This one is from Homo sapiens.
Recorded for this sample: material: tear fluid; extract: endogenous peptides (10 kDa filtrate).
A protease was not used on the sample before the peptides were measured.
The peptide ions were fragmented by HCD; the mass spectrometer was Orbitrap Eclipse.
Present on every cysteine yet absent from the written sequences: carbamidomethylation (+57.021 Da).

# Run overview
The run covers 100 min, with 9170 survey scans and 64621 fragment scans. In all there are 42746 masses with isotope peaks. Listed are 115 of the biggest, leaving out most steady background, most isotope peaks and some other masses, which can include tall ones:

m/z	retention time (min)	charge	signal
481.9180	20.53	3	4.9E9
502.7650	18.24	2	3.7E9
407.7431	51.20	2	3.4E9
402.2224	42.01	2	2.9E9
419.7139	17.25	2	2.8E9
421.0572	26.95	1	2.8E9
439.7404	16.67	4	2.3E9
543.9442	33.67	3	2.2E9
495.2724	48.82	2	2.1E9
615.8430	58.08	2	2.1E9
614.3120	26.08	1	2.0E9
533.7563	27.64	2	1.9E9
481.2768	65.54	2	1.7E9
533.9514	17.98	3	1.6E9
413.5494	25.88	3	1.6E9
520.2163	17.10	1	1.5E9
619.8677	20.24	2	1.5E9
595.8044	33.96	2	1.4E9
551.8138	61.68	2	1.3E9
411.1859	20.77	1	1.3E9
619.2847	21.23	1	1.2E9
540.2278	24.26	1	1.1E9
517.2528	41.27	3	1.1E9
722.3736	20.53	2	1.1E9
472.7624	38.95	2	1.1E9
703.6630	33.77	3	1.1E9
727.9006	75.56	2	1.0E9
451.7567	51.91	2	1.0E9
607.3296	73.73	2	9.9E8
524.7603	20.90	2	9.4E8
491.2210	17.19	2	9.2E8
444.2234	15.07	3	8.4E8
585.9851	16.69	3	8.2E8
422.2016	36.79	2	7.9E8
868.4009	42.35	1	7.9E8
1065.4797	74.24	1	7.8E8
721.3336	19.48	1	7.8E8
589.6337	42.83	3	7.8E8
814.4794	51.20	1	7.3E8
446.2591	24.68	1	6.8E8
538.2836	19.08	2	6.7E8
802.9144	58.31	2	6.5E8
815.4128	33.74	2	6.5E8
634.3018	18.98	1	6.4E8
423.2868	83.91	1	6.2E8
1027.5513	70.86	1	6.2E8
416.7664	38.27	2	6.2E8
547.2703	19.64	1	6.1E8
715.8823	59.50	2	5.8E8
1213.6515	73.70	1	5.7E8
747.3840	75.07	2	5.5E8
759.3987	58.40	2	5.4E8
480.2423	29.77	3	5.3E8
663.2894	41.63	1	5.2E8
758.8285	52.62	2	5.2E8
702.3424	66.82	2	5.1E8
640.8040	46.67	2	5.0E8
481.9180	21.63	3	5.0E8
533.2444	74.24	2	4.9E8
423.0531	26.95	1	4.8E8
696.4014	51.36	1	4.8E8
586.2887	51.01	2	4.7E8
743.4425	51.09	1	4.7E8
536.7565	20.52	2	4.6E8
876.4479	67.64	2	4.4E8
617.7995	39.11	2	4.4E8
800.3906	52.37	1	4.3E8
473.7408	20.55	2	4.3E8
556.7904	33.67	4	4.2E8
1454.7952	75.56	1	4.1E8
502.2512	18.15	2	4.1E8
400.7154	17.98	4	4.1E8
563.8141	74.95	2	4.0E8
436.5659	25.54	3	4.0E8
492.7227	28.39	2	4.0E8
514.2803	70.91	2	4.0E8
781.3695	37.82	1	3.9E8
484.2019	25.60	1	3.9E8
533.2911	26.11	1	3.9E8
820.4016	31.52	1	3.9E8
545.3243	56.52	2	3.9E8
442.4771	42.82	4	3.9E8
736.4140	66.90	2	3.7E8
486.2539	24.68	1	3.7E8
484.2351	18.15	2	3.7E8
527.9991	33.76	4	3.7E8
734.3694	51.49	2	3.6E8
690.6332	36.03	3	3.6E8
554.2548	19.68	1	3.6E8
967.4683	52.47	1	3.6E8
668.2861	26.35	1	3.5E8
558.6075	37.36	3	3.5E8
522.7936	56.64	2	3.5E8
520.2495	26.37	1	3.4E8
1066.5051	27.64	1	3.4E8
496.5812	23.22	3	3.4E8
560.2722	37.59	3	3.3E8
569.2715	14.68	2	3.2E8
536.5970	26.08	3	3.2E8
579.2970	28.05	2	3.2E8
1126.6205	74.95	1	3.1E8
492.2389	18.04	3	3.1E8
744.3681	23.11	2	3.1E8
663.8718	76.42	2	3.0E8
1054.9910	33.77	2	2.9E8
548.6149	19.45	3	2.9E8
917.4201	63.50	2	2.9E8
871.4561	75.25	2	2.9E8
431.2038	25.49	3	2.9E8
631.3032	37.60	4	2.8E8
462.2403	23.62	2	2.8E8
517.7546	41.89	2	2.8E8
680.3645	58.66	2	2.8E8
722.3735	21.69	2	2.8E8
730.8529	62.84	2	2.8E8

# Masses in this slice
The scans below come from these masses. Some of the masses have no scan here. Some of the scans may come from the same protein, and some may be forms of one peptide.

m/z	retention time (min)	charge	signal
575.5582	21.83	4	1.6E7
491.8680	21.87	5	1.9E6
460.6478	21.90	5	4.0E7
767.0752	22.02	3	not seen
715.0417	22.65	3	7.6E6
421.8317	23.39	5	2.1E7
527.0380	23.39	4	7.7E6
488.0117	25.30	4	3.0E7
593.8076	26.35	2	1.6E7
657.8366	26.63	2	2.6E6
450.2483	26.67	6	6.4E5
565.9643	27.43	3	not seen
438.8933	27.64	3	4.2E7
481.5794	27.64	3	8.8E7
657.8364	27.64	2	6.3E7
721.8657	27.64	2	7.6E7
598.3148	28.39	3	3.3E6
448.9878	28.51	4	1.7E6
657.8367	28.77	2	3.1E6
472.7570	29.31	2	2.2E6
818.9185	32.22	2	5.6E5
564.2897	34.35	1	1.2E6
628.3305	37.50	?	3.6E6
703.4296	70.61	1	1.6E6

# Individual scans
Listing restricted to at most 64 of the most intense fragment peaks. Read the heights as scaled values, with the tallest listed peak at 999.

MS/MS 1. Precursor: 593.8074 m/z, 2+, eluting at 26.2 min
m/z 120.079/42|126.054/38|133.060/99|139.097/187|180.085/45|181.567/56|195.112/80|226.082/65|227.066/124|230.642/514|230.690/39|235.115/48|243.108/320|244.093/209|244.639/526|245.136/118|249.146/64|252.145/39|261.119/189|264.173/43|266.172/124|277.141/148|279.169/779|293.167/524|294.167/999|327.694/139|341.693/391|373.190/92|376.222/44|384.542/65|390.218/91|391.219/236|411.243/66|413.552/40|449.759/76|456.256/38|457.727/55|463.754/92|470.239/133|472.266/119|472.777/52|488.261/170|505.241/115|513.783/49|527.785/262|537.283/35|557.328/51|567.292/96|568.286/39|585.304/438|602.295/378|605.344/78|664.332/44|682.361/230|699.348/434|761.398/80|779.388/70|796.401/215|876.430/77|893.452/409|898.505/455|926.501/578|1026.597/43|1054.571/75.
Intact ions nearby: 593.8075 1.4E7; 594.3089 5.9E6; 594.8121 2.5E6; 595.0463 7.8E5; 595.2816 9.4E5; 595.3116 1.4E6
Ion assignments: 133.060: y1 +N; 261.119: y2 +Q; 505.241: y4 +PF; 602.295: y5 +P; 699.348: y6 +P; 796.401: y7 +P; 893.452: y8 +P; 294.167: b2 +RH; 391.219: b3 +P; 293.167: b5^2 +PP; 341.693: b6^2 +P; 390.218: b7^2 +P; 926.501: b8 +F; 463.754: b8^2; 527.785: b9^2 +Q; 243.108: y2-H2O; 244.093: y2-NH3; 876.430: y8-NH3; 277.141: b2-NH3; 266.172: a2; 898.505: a8; 195.112: internal PP; 373.190: internal PFQ; 470.239: internal PPFQ; 567.292: internal PPPFQ; 120.079: F immonium
Peptide call: RHPPPPPFQN (0.99)

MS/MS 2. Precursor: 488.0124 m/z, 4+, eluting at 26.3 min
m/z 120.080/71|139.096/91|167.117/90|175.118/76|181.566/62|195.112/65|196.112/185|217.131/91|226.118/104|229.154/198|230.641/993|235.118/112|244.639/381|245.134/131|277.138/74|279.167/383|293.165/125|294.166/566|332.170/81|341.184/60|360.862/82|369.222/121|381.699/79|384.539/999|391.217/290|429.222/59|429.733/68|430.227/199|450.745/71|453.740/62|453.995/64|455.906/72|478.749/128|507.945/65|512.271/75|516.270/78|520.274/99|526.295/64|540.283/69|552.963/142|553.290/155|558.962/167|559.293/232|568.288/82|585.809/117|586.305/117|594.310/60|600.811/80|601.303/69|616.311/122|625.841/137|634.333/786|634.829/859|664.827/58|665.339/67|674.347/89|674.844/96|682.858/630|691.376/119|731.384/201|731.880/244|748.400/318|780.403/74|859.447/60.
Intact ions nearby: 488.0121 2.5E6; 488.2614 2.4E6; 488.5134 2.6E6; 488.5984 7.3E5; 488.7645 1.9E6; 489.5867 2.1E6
Against scan 1, the neutral mass is about 762.42 Da heavier. Shared peaks include scan 1's b2, b3 and b5^2.
Ion assignments: 175.118: y1 +R; 369.222: y3 +PP; 512.271: y8^2; 585.809: y9^2 +F; 634.333: y10^2 +P; 682.858: y11^2 +P; 731.384: y12^2 +P; 520.274: y13^3 +P; 294.166: b2 +RH; 391.217: b3 +P; 196.112: b3^2; 244.639: b4^2 +P; 293.165: b5^2 +P; 674.347: y11-NH3^2; 277.138: b2-NH3; 381.699: b7-NH3^2; 332.170: internal HPP; 429.222: internal HPPP; 120.080: F immonium; 634.829: y10^2 iso1; 674.844: y11-NH3^2 iso1; 731.880: y12^2 iso1
Peptide call: RHPPPPPFQNQQRPPR (0.99)

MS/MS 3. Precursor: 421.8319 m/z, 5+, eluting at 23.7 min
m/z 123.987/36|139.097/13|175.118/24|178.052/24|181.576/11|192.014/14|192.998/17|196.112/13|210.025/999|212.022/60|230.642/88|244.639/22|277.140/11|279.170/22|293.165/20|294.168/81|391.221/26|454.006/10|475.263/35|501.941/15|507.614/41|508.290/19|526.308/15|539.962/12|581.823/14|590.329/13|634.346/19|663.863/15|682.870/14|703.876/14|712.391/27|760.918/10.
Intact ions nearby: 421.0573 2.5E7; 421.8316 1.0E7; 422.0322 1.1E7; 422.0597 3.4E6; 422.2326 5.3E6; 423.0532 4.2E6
Against scan 2, the neutral mass is about 156.10 Da heavier. The peaks in common include that scan's b2, b3, b3^2, b4^2, b5^2 and y1. Moved by the same mass, divided by the ion's charge: scan 2's y8^2 to 590.329 (y9^2 here), y9^2 to 663.863 (y10^2 here), y10^2 to 712.391 (y11^2 here), y11^2 to 760.918 (y12^2 here).
Ion assignments: 175.118: y1 +R; 590.329: y9^2; 663.863: y10^2 +F; 712.391: y11^2 +P; 475.263: y11^3; 760.918: y12^2 +P; 507.614: y12^3; 539.962: y13^3 +P; 294.168: b2 +RH; 391.221: b3 +P; 196.112: b3^2; 244.639: b4^2 +P; 293.165: b5^2 +P; 581.823: y9-NH3^2; 703.876: y11-NH3^2; 277.140: b2-NH3
Peptide call: RHPPPPPFQNQQRPPRR (0.99)

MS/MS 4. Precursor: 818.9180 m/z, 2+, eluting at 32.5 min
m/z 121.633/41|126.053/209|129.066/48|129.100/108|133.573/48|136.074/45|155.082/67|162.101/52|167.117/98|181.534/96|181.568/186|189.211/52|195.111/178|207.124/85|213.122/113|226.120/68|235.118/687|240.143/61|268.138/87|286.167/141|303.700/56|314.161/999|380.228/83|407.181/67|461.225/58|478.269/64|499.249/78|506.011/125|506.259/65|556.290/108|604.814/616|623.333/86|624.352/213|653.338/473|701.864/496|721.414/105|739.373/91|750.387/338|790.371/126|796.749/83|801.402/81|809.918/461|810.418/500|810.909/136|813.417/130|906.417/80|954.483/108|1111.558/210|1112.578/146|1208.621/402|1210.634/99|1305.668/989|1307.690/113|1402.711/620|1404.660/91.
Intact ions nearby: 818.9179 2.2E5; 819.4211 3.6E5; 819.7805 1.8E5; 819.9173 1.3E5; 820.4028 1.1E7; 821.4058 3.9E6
Ion assignments: 213.122: y2 +PP; 739.373: y6; 1111.558: y9 +PFQ; 556.290: y9^2; 1208.621: y10 +P; 604.814: y10^2; 1305.668: y11 +P; 653.338: y11^2; 1402.711: y12 +P; 701.864: y12^2; 750.387: y13^2 +P; 235.118: b2 +HP; 623.333: b6; 195.111: y2-H2O; 499.249: y8-NH3^2; 314.161: b3-H2O; 207.124: a2; 809.918: precursor-H2O^2; 810.418: precursor-NH3^2
Peptide call: HPPPPPFQNQQRPP (0.99)

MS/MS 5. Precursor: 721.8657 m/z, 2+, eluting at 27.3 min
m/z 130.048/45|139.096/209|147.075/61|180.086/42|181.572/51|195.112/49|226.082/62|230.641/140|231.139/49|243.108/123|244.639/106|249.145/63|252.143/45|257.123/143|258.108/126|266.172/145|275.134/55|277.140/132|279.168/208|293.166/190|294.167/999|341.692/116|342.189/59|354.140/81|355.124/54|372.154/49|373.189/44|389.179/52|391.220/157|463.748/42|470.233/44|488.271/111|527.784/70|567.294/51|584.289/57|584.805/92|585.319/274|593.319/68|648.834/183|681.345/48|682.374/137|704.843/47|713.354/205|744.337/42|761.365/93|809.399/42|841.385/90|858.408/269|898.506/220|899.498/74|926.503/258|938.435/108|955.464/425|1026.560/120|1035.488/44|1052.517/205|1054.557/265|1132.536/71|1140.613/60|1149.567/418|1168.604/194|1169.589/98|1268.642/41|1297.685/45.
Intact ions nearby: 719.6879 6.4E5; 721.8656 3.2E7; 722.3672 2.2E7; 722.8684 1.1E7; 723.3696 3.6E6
Against scan 1, this peptide measures about 256.12 Da heavier. The peaks in common include that scan's b2, b3, b6^2, b8, b8^2 and b9^2. Moved by the same mass: that scan's y1 to 389.179 (y3 here), y4 to 761.365 (y6 here), y5 to 858.408 (y7 here), y6 to 955.464 (y8 here), y7 to 1052.517 (y9 here).
Ion assignments: 147.075: y1 +Q; 275.134: y2 +Q; 389.179: y3 +N; 761.365: y6 +PFQ; 858.408: y7 +P; 955.464: y8 +P; 1052.517: y9 +P; 1149.567: y10 +P; 294.167: b2 +RH; 391.220: b3 +P; 488.271: b4 +P; 585.319: b5 +P; 682.374: b6 +P; 341.692: b6^2; 926.503: b8 +PF; 463.748: b8^2; 1054.557: b9 +Q; 527.784: b9^2; 1168.604: b10 +N; 584.805: b10^2; 648.834: b11^2 +Q; 130.048: y1-NH3; 257.123: y2-H2O; 258.108: y2-NH3; 372.154: y3-NH3; 744.337: y6-NH3; 841.385: y7-NH3; 938.435: y8-NH3; 1035.488: y9-NH3; 1132.536: y10-NH3; 277.140: b2-NH3; 266.172: a2; 898.506: a8; 1026.560: a9; 713.354: precursor-NH3^2; 195.112: internal PP; 243.108: internal QN; 373.189: internal PFQ; 567.294: internal PPPFQ
Peptide call: RHPPPPPFQNQQ (0.99)

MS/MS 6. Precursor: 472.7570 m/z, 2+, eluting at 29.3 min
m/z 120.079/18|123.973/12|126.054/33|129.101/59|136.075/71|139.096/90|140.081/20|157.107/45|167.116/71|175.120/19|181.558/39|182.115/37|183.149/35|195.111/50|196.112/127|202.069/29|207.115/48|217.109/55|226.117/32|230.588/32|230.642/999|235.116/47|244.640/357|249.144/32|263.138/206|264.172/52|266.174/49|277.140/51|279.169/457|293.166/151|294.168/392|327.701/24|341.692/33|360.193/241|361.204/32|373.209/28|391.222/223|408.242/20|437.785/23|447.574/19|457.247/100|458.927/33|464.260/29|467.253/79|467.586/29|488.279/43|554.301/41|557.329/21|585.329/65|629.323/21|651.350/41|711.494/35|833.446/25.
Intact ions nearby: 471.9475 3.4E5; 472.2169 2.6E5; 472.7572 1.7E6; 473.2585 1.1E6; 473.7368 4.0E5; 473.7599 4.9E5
Relative to scan 1, this peptide measures about 242.10 Da lighter. Shared peaks include that scan's b2, b3, b5^2 and b6^2. Moved by the same mass: that scan's y4 to 263.138 (y2 here), y5 to 360.193 (y3 here), y6 to 457.247 (y4 here), y7 to 554.301 (y5 here), y8 to 651.350 (y6 here).
Ion assignments: 263.138: y2 +PF; 360.193: y3 +P; 457.247: y4 +P; 554.301: y5 +P; 651.350: y6 +P; 294.168: b2 +RH; 391.222: b3 +P; 488.279: b4 +P; 244.640: b4^2; 585.329: b5 +P; 293.166: b5^2; 341.692: b6^2 +P; 277.140: b2-NH3; 373.209: b3-H2O; 266.174: a2; 557.329: a5; 195.111: internal PP; 120.079: F immonium
Peptide call: RHPPPPPF (0.99)

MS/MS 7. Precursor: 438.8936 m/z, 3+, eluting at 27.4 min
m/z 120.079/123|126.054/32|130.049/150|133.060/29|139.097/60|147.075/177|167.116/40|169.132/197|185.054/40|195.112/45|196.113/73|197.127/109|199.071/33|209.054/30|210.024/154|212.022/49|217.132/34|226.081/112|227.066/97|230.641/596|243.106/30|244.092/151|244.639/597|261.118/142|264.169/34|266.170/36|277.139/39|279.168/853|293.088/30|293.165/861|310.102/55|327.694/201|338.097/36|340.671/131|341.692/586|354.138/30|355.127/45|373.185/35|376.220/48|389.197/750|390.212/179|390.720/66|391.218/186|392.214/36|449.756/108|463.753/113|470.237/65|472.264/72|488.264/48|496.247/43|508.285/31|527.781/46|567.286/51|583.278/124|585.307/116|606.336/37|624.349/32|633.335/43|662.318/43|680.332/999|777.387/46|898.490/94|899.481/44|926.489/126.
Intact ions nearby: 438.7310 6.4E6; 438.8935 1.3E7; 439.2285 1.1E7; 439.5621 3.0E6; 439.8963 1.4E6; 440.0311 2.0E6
Against scan 5, this peptide measures about 128.06 Da lighter. Recurring here: scan 5's b3, b6^2, b8, b8^2, b9^2 and y1. Moved by the same mass: scan 5's y3 to 261.118 (y2 here).
Ion assignments: 147.075: y1 +Q; 261.118: y2 +N; 391.218: b3 +RHP; 196.113: b3^2; 244.639: b4^2 +P; 293.165: b5^2 +P; 341.692: b6^2 +P; 390.212: b7^2 +P; 926.489: b8 +F; 463.753: b8^2; 527.781: b9^2 +Q; 130.049: y1-NH3; 243.106: y2-H2O; 244.092: y2-NH3; 277.139: b2-NH3; 266.170: a2; 373.185: internal PFQ; 470.237: internal PPFQ; 567.286: internal PPPFQ; 633.335: internal PPPPPF; 120.079: F immonium
Peptide call: RHPPPPPFQNQ (0.99)

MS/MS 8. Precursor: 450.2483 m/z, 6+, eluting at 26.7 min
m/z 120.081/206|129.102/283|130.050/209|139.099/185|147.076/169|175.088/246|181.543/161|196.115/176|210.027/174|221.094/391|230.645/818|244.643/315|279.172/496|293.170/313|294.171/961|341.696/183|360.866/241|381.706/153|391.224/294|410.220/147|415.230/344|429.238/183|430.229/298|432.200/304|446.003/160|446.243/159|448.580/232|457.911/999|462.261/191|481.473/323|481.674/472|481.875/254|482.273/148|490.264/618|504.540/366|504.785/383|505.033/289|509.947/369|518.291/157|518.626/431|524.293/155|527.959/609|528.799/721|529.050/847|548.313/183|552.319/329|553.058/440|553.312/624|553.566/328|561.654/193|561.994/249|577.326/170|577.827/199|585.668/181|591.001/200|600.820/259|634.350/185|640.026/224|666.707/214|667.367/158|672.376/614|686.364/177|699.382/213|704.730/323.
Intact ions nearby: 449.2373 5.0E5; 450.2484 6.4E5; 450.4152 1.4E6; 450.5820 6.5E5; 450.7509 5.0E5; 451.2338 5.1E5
Compared with scan 3, the neutral mass is about 591.32 Da heavier. Shared peaks include that scan's b2, b3, b3^2, b4^2 and b5^2. Moved by the same mass, divided by the ion's charge: scan 3's y11^3 to 672.376 (y16^3 here), y12^3 to 704.730 (y17^3 here).
Ion assignments: 548.313: y13^3; 591.001: y14^3 +Q; 640.026: y15^3 +F; 672.376: y16^3 +P; 704.730: y17^3 +P; 294.171: b2 +RH; 391.224: b3 +P; 196.115: b3^2; 244.643: b4^2 +P; 293.170: b5^2 +P; 341.696: b6^2 +P; 381.706: b7-NH3^2; 120.081: F immonium
Peptide call: RHPPPPPFQNQQRPPRRGHRQL (0.90)

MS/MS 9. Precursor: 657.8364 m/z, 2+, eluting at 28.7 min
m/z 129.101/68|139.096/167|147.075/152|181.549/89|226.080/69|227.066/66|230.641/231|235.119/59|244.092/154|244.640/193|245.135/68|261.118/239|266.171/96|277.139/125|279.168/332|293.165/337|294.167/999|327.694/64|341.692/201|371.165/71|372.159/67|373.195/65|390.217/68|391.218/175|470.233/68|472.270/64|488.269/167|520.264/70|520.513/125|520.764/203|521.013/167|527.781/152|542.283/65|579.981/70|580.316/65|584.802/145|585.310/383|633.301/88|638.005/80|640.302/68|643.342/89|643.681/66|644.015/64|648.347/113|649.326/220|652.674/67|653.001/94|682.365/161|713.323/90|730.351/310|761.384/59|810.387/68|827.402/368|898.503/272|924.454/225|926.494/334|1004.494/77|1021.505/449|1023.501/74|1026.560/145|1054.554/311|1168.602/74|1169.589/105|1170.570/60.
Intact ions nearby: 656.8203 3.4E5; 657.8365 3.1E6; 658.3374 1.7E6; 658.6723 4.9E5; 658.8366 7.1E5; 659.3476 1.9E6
Same neutral mass as scan 7, in a different charge state. Shared peaks include that scan's b3, b5^2, b6^2, b7^2, b8, b9^2, y1 and y2.
Ion assignments: 147.075: y1 +Q; 261.118: y2 +N; 633.301: y5 +PFQ; 730.351: y6 +P; 827.402: y7 +P; 924.454: y8 +P; 1021.505: y9 +P; 294.167: b2 +RH; 391.218: b3 +P; 488.269: b4 +P; 293.165: b5^2 +P; 341.692: b6^2 +P; 390.217: b7^2 +P; 926.494: b8 +F; 1054.554: b9 +Q; 527.781: b9^2; 1168.602: b10 +N; 584.802: b10^2; 244.092: y2-NH3; 371.165: y3-H2O; 713.323: y6-NH3; 277.139: b2-NH3; 266.171: a2; 898.503: a8; 1026.560: a9; 649.326: precursor-NH3^2; 235.119: internal HP
Peptide call: RHPPPPPFQNQ (0.99)

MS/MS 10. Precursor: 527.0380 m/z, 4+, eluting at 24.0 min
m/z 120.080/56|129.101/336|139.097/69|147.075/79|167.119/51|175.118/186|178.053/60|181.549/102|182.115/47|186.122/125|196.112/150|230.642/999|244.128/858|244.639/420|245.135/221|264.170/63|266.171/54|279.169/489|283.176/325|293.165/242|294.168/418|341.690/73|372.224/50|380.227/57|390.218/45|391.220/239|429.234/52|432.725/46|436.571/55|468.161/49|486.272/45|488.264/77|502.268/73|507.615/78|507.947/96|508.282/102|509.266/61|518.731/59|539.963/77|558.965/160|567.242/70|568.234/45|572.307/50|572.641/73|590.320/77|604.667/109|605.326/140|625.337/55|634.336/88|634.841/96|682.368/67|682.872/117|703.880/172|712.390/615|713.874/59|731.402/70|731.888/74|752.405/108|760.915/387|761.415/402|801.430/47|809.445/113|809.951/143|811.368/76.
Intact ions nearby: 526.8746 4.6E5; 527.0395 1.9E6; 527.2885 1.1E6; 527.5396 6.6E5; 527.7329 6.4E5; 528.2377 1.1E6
Same neutral mass as scan 3, in a different charge state and at about the same time. Shared peaks include scan 3's b4^2, b5^2, y1, y9^2, y11^2, y12^2, y12^3 and y13^3.
Ion assignments: 175.118: y1 +R; 590.320: y9^2; 712.390: y11^2 +PF; 760.915: y12^2 +P; 507.615: y12^3; 809.445: y13^2 +P; 539.963: y13^3; 572.307: y14^3 +P; 604.667: y15^3 +P; 294.168: b2 +RH; 391.220: b3 +P; 196.112: b3^2; 488.264: b4 +P; 244.639: b4^2; 293.165: b5^2 +P; 682.368: b6 +P; 341.690: b6^2; 390.218: b7^2 +P; 703.880: y11-NH3^2; 752.405: y12-NH3^2; 761.415: b7-H2O; 266.171: a2; 486.272: internal PPPPP; 120.080: F immonium; 507.947: y12^3 iso1; 508.282: y12^3 iso2; 572.641: y14^3 iso1; 809.951: y13^2 iso1
Peptide call: RHPPPPPFQNQQRPPRR (0.99)

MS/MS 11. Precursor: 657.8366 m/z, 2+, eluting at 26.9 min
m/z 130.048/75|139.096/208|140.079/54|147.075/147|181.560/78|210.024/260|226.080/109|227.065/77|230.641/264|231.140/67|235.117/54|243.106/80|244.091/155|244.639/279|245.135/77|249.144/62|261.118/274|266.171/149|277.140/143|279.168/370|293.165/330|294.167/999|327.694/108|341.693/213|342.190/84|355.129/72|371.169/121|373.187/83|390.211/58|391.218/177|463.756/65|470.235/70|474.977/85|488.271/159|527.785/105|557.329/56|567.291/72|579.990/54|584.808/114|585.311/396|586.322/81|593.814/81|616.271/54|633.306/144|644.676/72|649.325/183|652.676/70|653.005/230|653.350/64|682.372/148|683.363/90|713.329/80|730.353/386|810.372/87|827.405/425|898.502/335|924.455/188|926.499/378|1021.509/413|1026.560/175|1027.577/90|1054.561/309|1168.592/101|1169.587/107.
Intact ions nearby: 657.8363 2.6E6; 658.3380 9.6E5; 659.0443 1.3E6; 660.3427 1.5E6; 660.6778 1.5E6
Same neutral mass as scan 7, at another charge. Recurring here: that scan's b3, b5^2, b6^2, b8, b8^2, b9^2, y1 and y2.
Ion assignments: 147.075: y1 +Q; 261.118: y2 +N; 633.306: y5 +PFQ; 730.353: y6 +P; 827.405: y7 +P; 924.455: y8 +P; 1021.509: y9 +P; 294.167: b2 +RH; 391.218: b3 +P; 488.271: b4 +P; 293.165: b5^2 +P; 682.372: b6 +P; 341.693: b6^2; 926.499: b8 +PF; 463.756: b8^2; 1054.561: b9 +Q; 527.785: b9^2; 1168.592: b10 +N; 584.808: b10^2; 130.048: y1-NH3; 243.106: y2-H2O; 244.091: y2-NH3; 371.169: y3-H2O; 616.271: y5-NH3; 713.329: y6-NH3; 810.372: y7-NH3; 277.140: b2-NH3; 266.171: a2; 898.502: a8; 1026.560: a9; 649.325: precursor-NH3^2; 235.117: internal HP; 373.187: internal PFQ; 470.235: internal PPFQ; 567.291: internal PPPFQ; 1169.587: b10 iso1
Peptide call: RHPPPPPFQNQ (0.99)

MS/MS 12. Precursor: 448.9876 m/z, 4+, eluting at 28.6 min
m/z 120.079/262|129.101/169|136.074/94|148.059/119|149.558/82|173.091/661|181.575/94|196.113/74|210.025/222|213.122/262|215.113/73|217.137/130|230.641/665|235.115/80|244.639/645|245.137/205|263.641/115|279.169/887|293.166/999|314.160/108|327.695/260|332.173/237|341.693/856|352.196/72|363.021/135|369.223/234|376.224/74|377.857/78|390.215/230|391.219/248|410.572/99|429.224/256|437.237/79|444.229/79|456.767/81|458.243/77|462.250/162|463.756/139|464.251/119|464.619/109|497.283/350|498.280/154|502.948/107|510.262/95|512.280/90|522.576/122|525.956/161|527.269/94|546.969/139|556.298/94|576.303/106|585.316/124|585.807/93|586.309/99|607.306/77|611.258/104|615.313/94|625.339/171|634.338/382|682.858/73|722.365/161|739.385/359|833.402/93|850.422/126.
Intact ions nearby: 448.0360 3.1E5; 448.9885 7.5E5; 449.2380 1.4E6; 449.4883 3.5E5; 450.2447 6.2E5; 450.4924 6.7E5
Relative to scan 2, this peptide measures about 156.10 Da lighter. Shared peaks include scan 2's b3, b3^2, b4^2 and b5^2. Shifted by that mass: that scan's y3 to 213.122 (y2 here).
Ion assignments: 213.122: y2 +PP; 369.223: y3 +R; 497.283: y4 +Q; 625.339: y5 +Q; 739.385: y6 +N; 391.219: b3 +RHP; 196.113: b3^2; 244.639: b4^2 +P; 585.316: b5 +P; 293.166: b5^2; 341.693: b6^2 +P; 390.215: b7^2 +P; 463.756: b8^2 +F; 352.196: b9^3 +Q; 722.365: y6-NH3; 850.422: y7-NH3; 332.173: internal HPP; 429.224: internal HPPP; 527.269: internal NQQR; 120.079: F immonium
Peptide call: RHPPPPPFQNQQRPP (0.99)

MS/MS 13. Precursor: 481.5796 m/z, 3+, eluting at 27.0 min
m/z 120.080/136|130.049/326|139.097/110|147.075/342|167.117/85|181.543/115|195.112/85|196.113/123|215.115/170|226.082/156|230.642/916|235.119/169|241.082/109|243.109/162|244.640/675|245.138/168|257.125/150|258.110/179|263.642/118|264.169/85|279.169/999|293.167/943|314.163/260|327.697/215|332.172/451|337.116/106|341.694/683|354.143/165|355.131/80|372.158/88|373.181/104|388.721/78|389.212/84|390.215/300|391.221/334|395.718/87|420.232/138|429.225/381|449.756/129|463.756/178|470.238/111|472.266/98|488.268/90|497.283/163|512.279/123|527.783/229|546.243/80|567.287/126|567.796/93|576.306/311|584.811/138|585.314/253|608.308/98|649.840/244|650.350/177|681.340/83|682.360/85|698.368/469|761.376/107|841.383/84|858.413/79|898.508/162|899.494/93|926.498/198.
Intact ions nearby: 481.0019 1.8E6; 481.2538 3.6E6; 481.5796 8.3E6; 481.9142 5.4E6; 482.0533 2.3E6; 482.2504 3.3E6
The same neutral mass as scan 5, at another charge and at about the same time. Shared peaks include scan 5's b4, b6^2, b8, b8^2, b9^2, b10^2, y1 and y7.
Ion assignments: 147.075: y1 +Q; 858.413: y7; 391.221: b3 +RHP; 196.113: b3^2; 488.268: b4 +P; 244.640: b4^2; 293.167: b5^2 +P; 341.694: b6^2 +P; 390.215: b7^2 +P; 926.498: b8 +F; 463.756: b8^2; 527.783: b9^2 +Q; 584.811: b10^2 +N; 130.049: y1-NH3; 257.125: y2-H2O; 258.110: y2-NH3; 372.158: y3-NH3; 841.383: y7-NH3; 898.508: a8; 332.172: internal HPP; 429.225: internal HPPP; 470.238: internal PPFQ; 681.340: internal PPPFQN; 120.080: F immonium
Peptide call: RHPPPPPFQNQQ (0.99)

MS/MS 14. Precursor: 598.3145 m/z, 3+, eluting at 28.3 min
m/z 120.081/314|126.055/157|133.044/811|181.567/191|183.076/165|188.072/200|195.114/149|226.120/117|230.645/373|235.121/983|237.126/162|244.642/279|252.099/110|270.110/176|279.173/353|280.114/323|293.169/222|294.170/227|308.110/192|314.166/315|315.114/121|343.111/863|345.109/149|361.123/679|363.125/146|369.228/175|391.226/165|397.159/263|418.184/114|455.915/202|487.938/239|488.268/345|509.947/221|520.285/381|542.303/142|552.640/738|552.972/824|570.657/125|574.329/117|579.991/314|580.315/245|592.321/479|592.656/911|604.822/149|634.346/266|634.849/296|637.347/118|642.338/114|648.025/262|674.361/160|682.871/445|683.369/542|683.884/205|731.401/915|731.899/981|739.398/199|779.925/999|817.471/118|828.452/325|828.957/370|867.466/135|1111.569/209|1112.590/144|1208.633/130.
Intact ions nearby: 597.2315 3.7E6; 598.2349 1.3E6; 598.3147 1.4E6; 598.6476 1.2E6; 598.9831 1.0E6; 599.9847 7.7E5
Same neutral mass and time as scan 12, whose b3, b4^2, b5^2, y3 and y6 are here too. So this is probably the same peptide, though this scan can't settle it alone.
Ion assignments: no ion series assigned
Peptide call: none found

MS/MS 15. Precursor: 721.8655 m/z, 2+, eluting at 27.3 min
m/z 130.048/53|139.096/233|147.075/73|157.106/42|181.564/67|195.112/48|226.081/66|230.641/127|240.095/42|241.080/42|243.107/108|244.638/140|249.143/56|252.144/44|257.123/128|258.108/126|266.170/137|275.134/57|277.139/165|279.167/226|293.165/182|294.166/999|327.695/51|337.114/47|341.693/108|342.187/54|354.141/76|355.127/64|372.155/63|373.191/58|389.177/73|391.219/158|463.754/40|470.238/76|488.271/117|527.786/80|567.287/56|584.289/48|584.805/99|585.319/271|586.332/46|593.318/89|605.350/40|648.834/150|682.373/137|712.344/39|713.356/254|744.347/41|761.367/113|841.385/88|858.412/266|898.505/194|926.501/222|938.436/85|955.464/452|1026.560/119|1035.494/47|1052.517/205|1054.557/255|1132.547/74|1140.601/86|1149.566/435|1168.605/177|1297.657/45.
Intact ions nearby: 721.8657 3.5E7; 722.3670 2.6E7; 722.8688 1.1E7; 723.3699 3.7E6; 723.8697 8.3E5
Same precursor as scan 5 and at about the same time. Shared peaks include that scan's y1, y2, y3, y6, y7, y8, y9 and y10.
Ion assignments: 147.075: y1 +Q; 275.134: y2 +Q; 389.177: y3 +N; 761.367: y6 +PFQ; 858.412: y7 +P; 955.464: y8 +P; 1052.517: y9 +P; 1149.566: y10 +P; 294.166: b2 +RH; 391.219: b3 +P; 488.271: b4 +P; 585.319: b5 +P; 682.373: b6 +P; 341.693: b6^2; 926.501: b8 +PF; 463.754: b8^2; 1054.557: b9 +Q; 527.786: b9^2; 1168.605: b10 +N; 584.805: b10^2; 648.834: b11^2 +Q; 130.048: y1-NH3; 257.123: y2-H2O; 258.108: y2-NH3; 372.155: y3-NH3; 841.385: y7-NH3; 938.436: y8-NH3; 1035.494: y9-NH3; 1132.547: y10-NH3; 277.139: b2-NH3; 266.170: a2; 898.505: a8; 1026.560: a9; 1140.601: a10; 713.356: precursor-NH3^2; 195.112: internal PP; 243.107: internal QN; 470.238: internal PPFQ; 712.344: internal PPFQNQ
Peptide call: RHPPPPPFQNQQ (0.99)

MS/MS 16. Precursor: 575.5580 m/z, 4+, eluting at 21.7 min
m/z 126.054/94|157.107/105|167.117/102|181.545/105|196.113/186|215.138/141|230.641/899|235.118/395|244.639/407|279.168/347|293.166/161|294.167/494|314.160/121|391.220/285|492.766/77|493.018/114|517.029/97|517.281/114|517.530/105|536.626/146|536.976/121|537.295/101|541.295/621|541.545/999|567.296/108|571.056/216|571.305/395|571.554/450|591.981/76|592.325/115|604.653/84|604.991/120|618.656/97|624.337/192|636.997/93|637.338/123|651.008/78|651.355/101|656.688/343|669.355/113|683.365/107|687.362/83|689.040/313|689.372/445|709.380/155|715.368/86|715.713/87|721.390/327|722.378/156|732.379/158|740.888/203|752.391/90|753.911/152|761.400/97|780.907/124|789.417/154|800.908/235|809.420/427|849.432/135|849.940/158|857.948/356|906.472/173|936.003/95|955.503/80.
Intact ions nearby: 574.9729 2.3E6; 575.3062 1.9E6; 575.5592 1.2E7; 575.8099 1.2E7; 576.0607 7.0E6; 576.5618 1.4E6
Against scan 3, the neutral mass is about 194.08 Da heavier. Recurring here: scan 3's b2, b3, b3^2, b4^2 and b5^2. Moved by the same mass, divided by the ion's charge: scan 3's y9^2 to 687.362 (y11^2 here), y11^2 to 809.420 (y13^2 here), y12^2 to 857.948 (y14^2 here), y13^3 to 604.653 (y15^3 here).
Ion assignments: 687.362: y11^2; 809.420: y13^2 +PF; 857.948: y14^2 +P; 906.472: y15^2 +P; 604.653: y15^3; 636.997: y16^3 +P; 669.355: y17^3 +P; 294.167: b2 +RH; 391.220: b3 +P; 196.113: b3^2; 244.639: b4^2 +P; 293.166: b5^2 +P; 752.391: y12-NH3^2; 800.908: y13-NH3^2; 849.432: y14-NH3^2; 571.056: precursor-H2O^4; 571.305: precursor-NH3^4; 571.554: precursor-NH3^4 iso1; 604.991: y15^3 iso1; 849.940: y14-NH3^2 iso1
Peptide call: RHPPPPPFQNQQRPPRRGH (0.90)

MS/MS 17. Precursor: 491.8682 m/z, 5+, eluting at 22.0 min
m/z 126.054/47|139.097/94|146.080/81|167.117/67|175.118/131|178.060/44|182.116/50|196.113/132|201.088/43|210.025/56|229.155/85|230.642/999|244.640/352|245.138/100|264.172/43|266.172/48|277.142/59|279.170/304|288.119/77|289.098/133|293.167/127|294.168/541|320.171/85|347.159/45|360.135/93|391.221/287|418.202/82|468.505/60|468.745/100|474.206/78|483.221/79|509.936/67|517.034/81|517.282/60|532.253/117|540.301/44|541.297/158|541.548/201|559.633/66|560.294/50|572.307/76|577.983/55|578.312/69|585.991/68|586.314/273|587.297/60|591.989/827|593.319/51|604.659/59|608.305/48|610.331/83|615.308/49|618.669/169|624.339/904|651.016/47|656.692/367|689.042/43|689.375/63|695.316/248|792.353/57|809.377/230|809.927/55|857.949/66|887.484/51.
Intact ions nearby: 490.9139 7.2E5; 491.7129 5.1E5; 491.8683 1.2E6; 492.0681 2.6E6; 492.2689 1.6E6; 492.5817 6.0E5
Relative to scan 16, this peptide measures about 156.10 Da heavier. Recurring here: scan 16's b2, b3, b3^2, b4^2 and b5^2. Moved by the same mass, divided by the ion's charge: scan 16's y13^2 to 887.484 (y14^2 here), y15^3 to 656.692 (y16^3 here), y16^3 to 689.042 (y17^3 here).
Ion assignments: 175.118: y1 +R; 559.633: y13^3; 887.484: y14^2 +P; 591.989: y14^3; 624.339: y15^3 +P; 656.692: y16^3 +P; 689.042: y17^3 +P; 294.168: b2 +RH; 391.221: b3 +P; 196.113: b3^2; 244.640: b4^2 +P; 293.167: b5^2 +P; 277.142: b2-NH3; 266.172: a2; 689.375: y17^3 iso1
Peptide call: RHPPPPPFQNQQRPPRRGHR (0.90)

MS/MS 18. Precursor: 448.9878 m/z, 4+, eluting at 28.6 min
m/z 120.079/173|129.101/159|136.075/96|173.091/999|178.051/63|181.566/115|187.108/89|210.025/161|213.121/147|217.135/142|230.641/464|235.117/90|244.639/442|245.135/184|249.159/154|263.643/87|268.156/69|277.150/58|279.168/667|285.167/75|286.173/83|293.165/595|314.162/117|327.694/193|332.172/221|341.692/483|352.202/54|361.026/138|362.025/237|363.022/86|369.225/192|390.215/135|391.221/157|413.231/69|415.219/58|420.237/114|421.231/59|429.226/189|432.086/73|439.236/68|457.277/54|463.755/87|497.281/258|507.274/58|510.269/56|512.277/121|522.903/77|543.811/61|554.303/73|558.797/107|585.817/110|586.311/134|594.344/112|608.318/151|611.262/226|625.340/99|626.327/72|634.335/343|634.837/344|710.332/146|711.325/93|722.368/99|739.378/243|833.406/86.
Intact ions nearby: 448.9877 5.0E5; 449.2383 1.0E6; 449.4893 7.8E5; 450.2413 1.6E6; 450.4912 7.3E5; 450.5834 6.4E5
Same precursor as scan 12 and at about the same time. Recurring here: that scan's b6^2, b7^2, b8^2, y2, y3, y4, y5 and y6.
Ion assignments: 213.121: y2 +PP; 369.225: y3 +R; 497.281: y4 +Q; 625.340: y5 +Q; 739.378: y6 +N; 391.221: b3 +RHP; 244.639: b4^2 +P; 293.165: b5^2 +P; 341.692: b6^2 +P; 390.215: b7^2 +P; 463.755: b8^2 +F; 352.202: y3-NH3; 608.318: y5-NH3; 722.368: y6-NH3; 187.108: b3-H2O^2; 332.172: internal HPP; 429.226: internal HPPP; 120.079: F immonium
Peptide call: RHPPPPPFQNQQRPP (0.99)

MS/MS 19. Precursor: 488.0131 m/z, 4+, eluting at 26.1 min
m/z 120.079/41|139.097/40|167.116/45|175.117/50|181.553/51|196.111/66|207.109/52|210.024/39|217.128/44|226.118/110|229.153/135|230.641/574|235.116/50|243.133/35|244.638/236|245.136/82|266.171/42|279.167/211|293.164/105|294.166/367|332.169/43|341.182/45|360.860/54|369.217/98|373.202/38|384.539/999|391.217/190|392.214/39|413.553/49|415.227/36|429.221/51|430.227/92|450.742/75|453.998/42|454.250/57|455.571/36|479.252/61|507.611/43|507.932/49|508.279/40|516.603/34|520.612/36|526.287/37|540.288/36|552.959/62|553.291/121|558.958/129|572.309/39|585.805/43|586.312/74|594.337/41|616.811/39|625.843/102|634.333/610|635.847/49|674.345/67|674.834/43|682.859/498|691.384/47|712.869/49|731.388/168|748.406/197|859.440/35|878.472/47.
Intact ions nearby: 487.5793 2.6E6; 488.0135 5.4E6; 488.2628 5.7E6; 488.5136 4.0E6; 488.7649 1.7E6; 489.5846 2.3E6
Same precursor as scan 2 and at about the same time. The peaks in common include that scan's b4^2, b5^2, y1, y3, y9^2, y10^2, y11^2 and y12^2.
Ion assignments: 175.117: y1 +R; 369.217: y3 +PP; 585.805: y9^2; 634.333: y10^2 +P; 682.859: y11^2 +P; 455.571: y11^3; 731.388: y12^2 +P; 294.166: b2 +RH; 391.217: b3 +P; 196.111: b3^2; 244.638: b4^2 +P; 293.164: b5^2 +P; 712.869: b12^2; 674.345: y11-NH3^2; 373.202: b3-H2O; 266.171: a2; 332.169: internal HPP; 429.221: internal HPPP; 120.079: F immonium
Peptide call: RHPPPPPFQNQQRPPR (0.99)

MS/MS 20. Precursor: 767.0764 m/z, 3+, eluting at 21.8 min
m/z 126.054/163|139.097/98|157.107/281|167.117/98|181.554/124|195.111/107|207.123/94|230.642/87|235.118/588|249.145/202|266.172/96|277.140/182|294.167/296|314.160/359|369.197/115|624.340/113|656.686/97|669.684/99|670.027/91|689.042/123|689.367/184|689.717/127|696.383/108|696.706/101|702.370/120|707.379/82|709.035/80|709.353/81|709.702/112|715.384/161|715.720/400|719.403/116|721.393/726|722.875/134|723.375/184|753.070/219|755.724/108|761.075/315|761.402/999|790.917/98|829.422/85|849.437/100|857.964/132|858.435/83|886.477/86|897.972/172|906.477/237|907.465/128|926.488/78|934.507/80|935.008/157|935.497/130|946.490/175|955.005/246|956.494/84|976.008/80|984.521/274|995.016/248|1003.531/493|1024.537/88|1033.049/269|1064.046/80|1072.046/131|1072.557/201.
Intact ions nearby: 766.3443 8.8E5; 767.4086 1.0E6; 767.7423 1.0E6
The same neutral mass as scan 16, in a different charge state and at about the same time. Shared peaks include scan 16's b2, y14^2 and y15^2.
Ion assignments: 369.197: y3 +RGH; 719.403: y6 +PPR; 857.964: y14^2; 906.477: y15^2 +P; 955.005: y16^2 +P; 1003.531: y17^2 +P; 1072.046: y18^2 +H; 294.167: b2 +RH; 926.488: b8; 790.917: b13^2; 1072.557: b18^2; 702.370: y6-NH3; 849.437: y14-NH3^2; 897.972: y15-NH3^2; 946.490: y16-NH3^2; 995.016: y17-NH3^2; 277.140: b2-NH3; 1064.046: b18-NH3^2; 266.172: a2; 761.075: precursor-H2O^3; 761.402: precursor-NH3^3
Peptide call: RHPPPPPFQNQQRPPRRGH (0.99)

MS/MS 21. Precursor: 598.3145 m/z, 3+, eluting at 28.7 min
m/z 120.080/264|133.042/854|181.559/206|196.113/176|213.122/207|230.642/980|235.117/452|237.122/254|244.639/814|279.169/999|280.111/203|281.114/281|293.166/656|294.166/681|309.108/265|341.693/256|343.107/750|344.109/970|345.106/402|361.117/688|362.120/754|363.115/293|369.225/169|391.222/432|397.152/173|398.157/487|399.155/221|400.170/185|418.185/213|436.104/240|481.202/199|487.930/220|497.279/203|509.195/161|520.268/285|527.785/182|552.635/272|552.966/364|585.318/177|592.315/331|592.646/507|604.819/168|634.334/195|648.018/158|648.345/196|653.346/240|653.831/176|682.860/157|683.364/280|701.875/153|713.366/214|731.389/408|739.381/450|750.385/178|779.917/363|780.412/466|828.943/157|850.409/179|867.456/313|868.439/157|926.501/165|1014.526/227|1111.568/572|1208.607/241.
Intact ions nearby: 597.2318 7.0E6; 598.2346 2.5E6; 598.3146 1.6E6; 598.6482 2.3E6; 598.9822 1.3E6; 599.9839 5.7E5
Same neutral mass as scan 12, at another charge and at about the same time. Recurring here: scan 12's b4^2, b5, b5^2, b6^2, y2, y3, y4 and y6.
Ion assignments: 213.122: y2 +PP; 369.225: y3 +R; 497.279: y4 +Q; 739.381: y6 +NQ; 867.456: y7 +Q; 1014.526: y8 +F; 1111.568: y9 +P; 1208.607: y10 +P; 604.819: y10^2; 653.346: y11^2 +P; 701.875: y12^2 +P; 750.385: y13^2 +P; 294.166: b2 +RH; 391.222: b3 +P; 196.113: b3^2; 244.639: b4^2 +P; 585.318: b5 +P; 293.166: b5^2; 341.693: b6^2 +P; 926.501: b8 +PF; 527.785: b9^2 +Q; 850.409: y7-NH3; 592.315: precursor-H2O^3; 592.646: precursor-NH3^3; 120.080: F immonium
Peptide call: RHPPPPPFQNQQRPP (0.99)

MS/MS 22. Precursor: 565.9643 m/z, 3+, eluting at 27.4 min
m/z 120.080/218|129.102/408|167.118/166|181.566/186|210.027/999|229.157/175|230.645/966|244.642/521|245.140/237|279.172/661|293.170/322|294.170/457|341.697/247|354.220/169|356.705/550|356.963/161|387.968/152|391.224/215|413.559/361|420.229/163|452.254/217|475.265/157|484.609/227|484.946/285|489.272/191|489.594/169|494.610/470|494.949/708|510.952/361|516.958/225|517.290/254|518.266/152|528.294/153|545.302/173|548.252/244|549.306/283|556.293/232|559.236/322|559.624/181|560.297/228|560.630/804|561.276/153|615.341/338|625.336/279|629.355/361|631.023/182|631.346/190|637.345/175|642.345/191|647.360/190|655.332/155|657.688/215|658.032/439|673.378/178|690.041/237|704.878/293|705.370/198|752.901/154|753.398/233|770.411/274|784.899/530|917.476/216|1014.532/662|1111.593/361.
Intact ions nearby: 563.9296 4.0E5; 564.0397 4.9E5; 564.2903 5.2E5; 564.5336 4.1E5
Compared with scan 12, the neutral mass is about 97.05 Da lighter. The peaks in common include that scan's b3, b4^2, b5^2 and b6^2. Moved by the same mass: that scan's y5 to 528.294 (y4 here), y6 to 642.345 (y5 here).
Ion assignments: 528.294: y4; 642.345: y5 +N; 770.411: y6 +Q; 917.476: y7 +F; 1014.532: y8 +P; 1111.593: y9 +P; 556.293: y9^2; 294.170: b2 +RH; 391.224: b3 +P; 244.642: b4^2 +P; 293.170: b5^2 +P; 341.697: b6^2 +P; 560.297: precursor-NH3^3; 120.080: F immonium
Peptide call: RHPPPPPFQNQQRP (0.99)

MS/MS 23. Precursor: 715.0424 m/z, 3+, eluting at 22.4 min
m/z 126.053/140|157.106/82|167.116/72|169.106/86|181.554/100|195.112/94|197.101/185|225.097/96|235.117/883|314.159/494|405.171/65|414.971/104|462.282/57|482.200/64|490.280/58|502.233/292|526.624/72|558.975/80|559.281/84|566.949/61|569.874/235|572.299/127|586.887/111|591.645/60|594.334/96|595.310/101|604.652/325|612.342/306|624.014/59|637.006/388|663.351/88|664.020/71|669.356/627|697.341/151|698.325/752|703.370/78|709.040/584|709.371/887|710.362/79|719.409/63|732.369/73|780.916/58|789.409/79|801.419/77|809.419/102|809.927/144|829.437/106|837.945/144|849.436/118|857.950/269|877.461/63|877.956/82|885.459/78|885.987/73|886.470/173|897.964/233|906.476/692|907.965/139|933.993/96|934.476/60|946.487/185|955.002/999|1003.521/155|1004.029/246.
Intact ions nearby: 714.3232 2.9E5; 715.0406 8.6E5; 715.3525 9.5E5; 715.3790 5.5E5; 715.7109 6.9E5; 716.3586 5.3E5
Compared with scan 16, the neutral mass is about 156.10 Da lighter. Recurring here: that scan's y13^2, y14^2, y15^2, y15^3, y16^3 and y17^3. Moved by the same mass: scan 16's b3 to 235.117 (b2 here).
Ion assignments: 719.409: y6; 809.419: y13^2; 857.950: y14^2 +P; 906.476: y15^2 +P; 604.652: y15^3; 955.002: y16^2 +P; 637.006: y16^3; 1003.521: y17^2 +P; 669.356: y17^3; 235.117: b2 +HP; 809.927: b14^2; 849.436: y14-NH3^2; 897.964: y15-NH3^2; 946.487: y16-NH3^2; 314.159: b3-H2O; 709.040: precursor-H2O^3; 709.371: precursor-NH3^3; 167.116: internal PP-CO; 195.112: internal PP; 1004.029: y17^2 iso1
Peptide call: HPPPPPFQNQQRPPRRGH (0.90)

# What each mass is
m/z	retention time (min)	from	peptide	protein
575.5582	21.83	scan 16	RHPPPPPFQNQQRPPRRGH	PRR4
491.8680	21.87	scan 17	RHPPPPPFQNQQRPPRRGHR	PRR4
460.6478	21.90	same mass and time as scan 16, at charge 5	RHPPPPPFQNQQRPPRRGH	PRR4
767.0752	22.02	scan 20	RHPPPPPFQNQQRPPRRGH	PRR4
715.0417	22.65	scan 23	HPPPPPFQNQQRPPRRGH	PRR4
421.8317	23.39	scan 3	RHPPPPPFQNQQRPPRR	PRR4
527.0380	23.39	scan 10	RHPPPPPFQNQQRPPRR	PRR4
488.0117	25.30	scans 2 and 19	RHPPPPPFQNQQRPPR	PRR4
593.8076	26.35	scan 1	RHPPPPPFQN	PRR4
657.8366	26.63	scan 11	RHPPPPPFQNQ	PRR4
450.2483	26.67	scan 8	RHPPPPPFQNQQRPPRRGHRQL	PRR4
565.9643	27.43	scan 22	RHPPPPPFQNQQRP	PRR4
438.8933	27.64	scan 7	RHPPPPPFQNQ	PRR4
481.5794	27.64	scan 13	RHPPPPPFQNQQ	PRR4
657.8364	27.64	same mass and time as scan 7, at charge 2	RHPPPPPFQNQ	PRR4
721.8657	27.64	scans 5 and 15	RHPPPPPFQNQQ	PRR4
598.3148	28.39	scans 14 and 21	RHPPPPPFQNQQRPP	PRR4
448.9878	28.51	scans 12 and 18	RHPPPPPFQNQQRPP	PRR4
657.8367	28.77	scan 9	RHPPPPPFQNQ	PRR4
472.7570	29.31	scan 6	RHPPPPPF	PRR4
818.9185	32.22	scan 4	HPPPPPFQNQQRPP	PRR4
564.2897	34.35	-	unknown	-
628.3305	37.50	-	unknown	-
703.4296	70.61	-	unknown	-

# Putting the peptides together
- Scans 1, 2, 3, 4, 5, 6, 7, 8, 9, 10, 11, 12, 13, 15, 16, 17, 18, 19, 20, 21, 22 and 23: 13 peptides of Proline-rich protein 4 (PRR4, Q16378). These scans cover residues 81-102 of its 134 residues.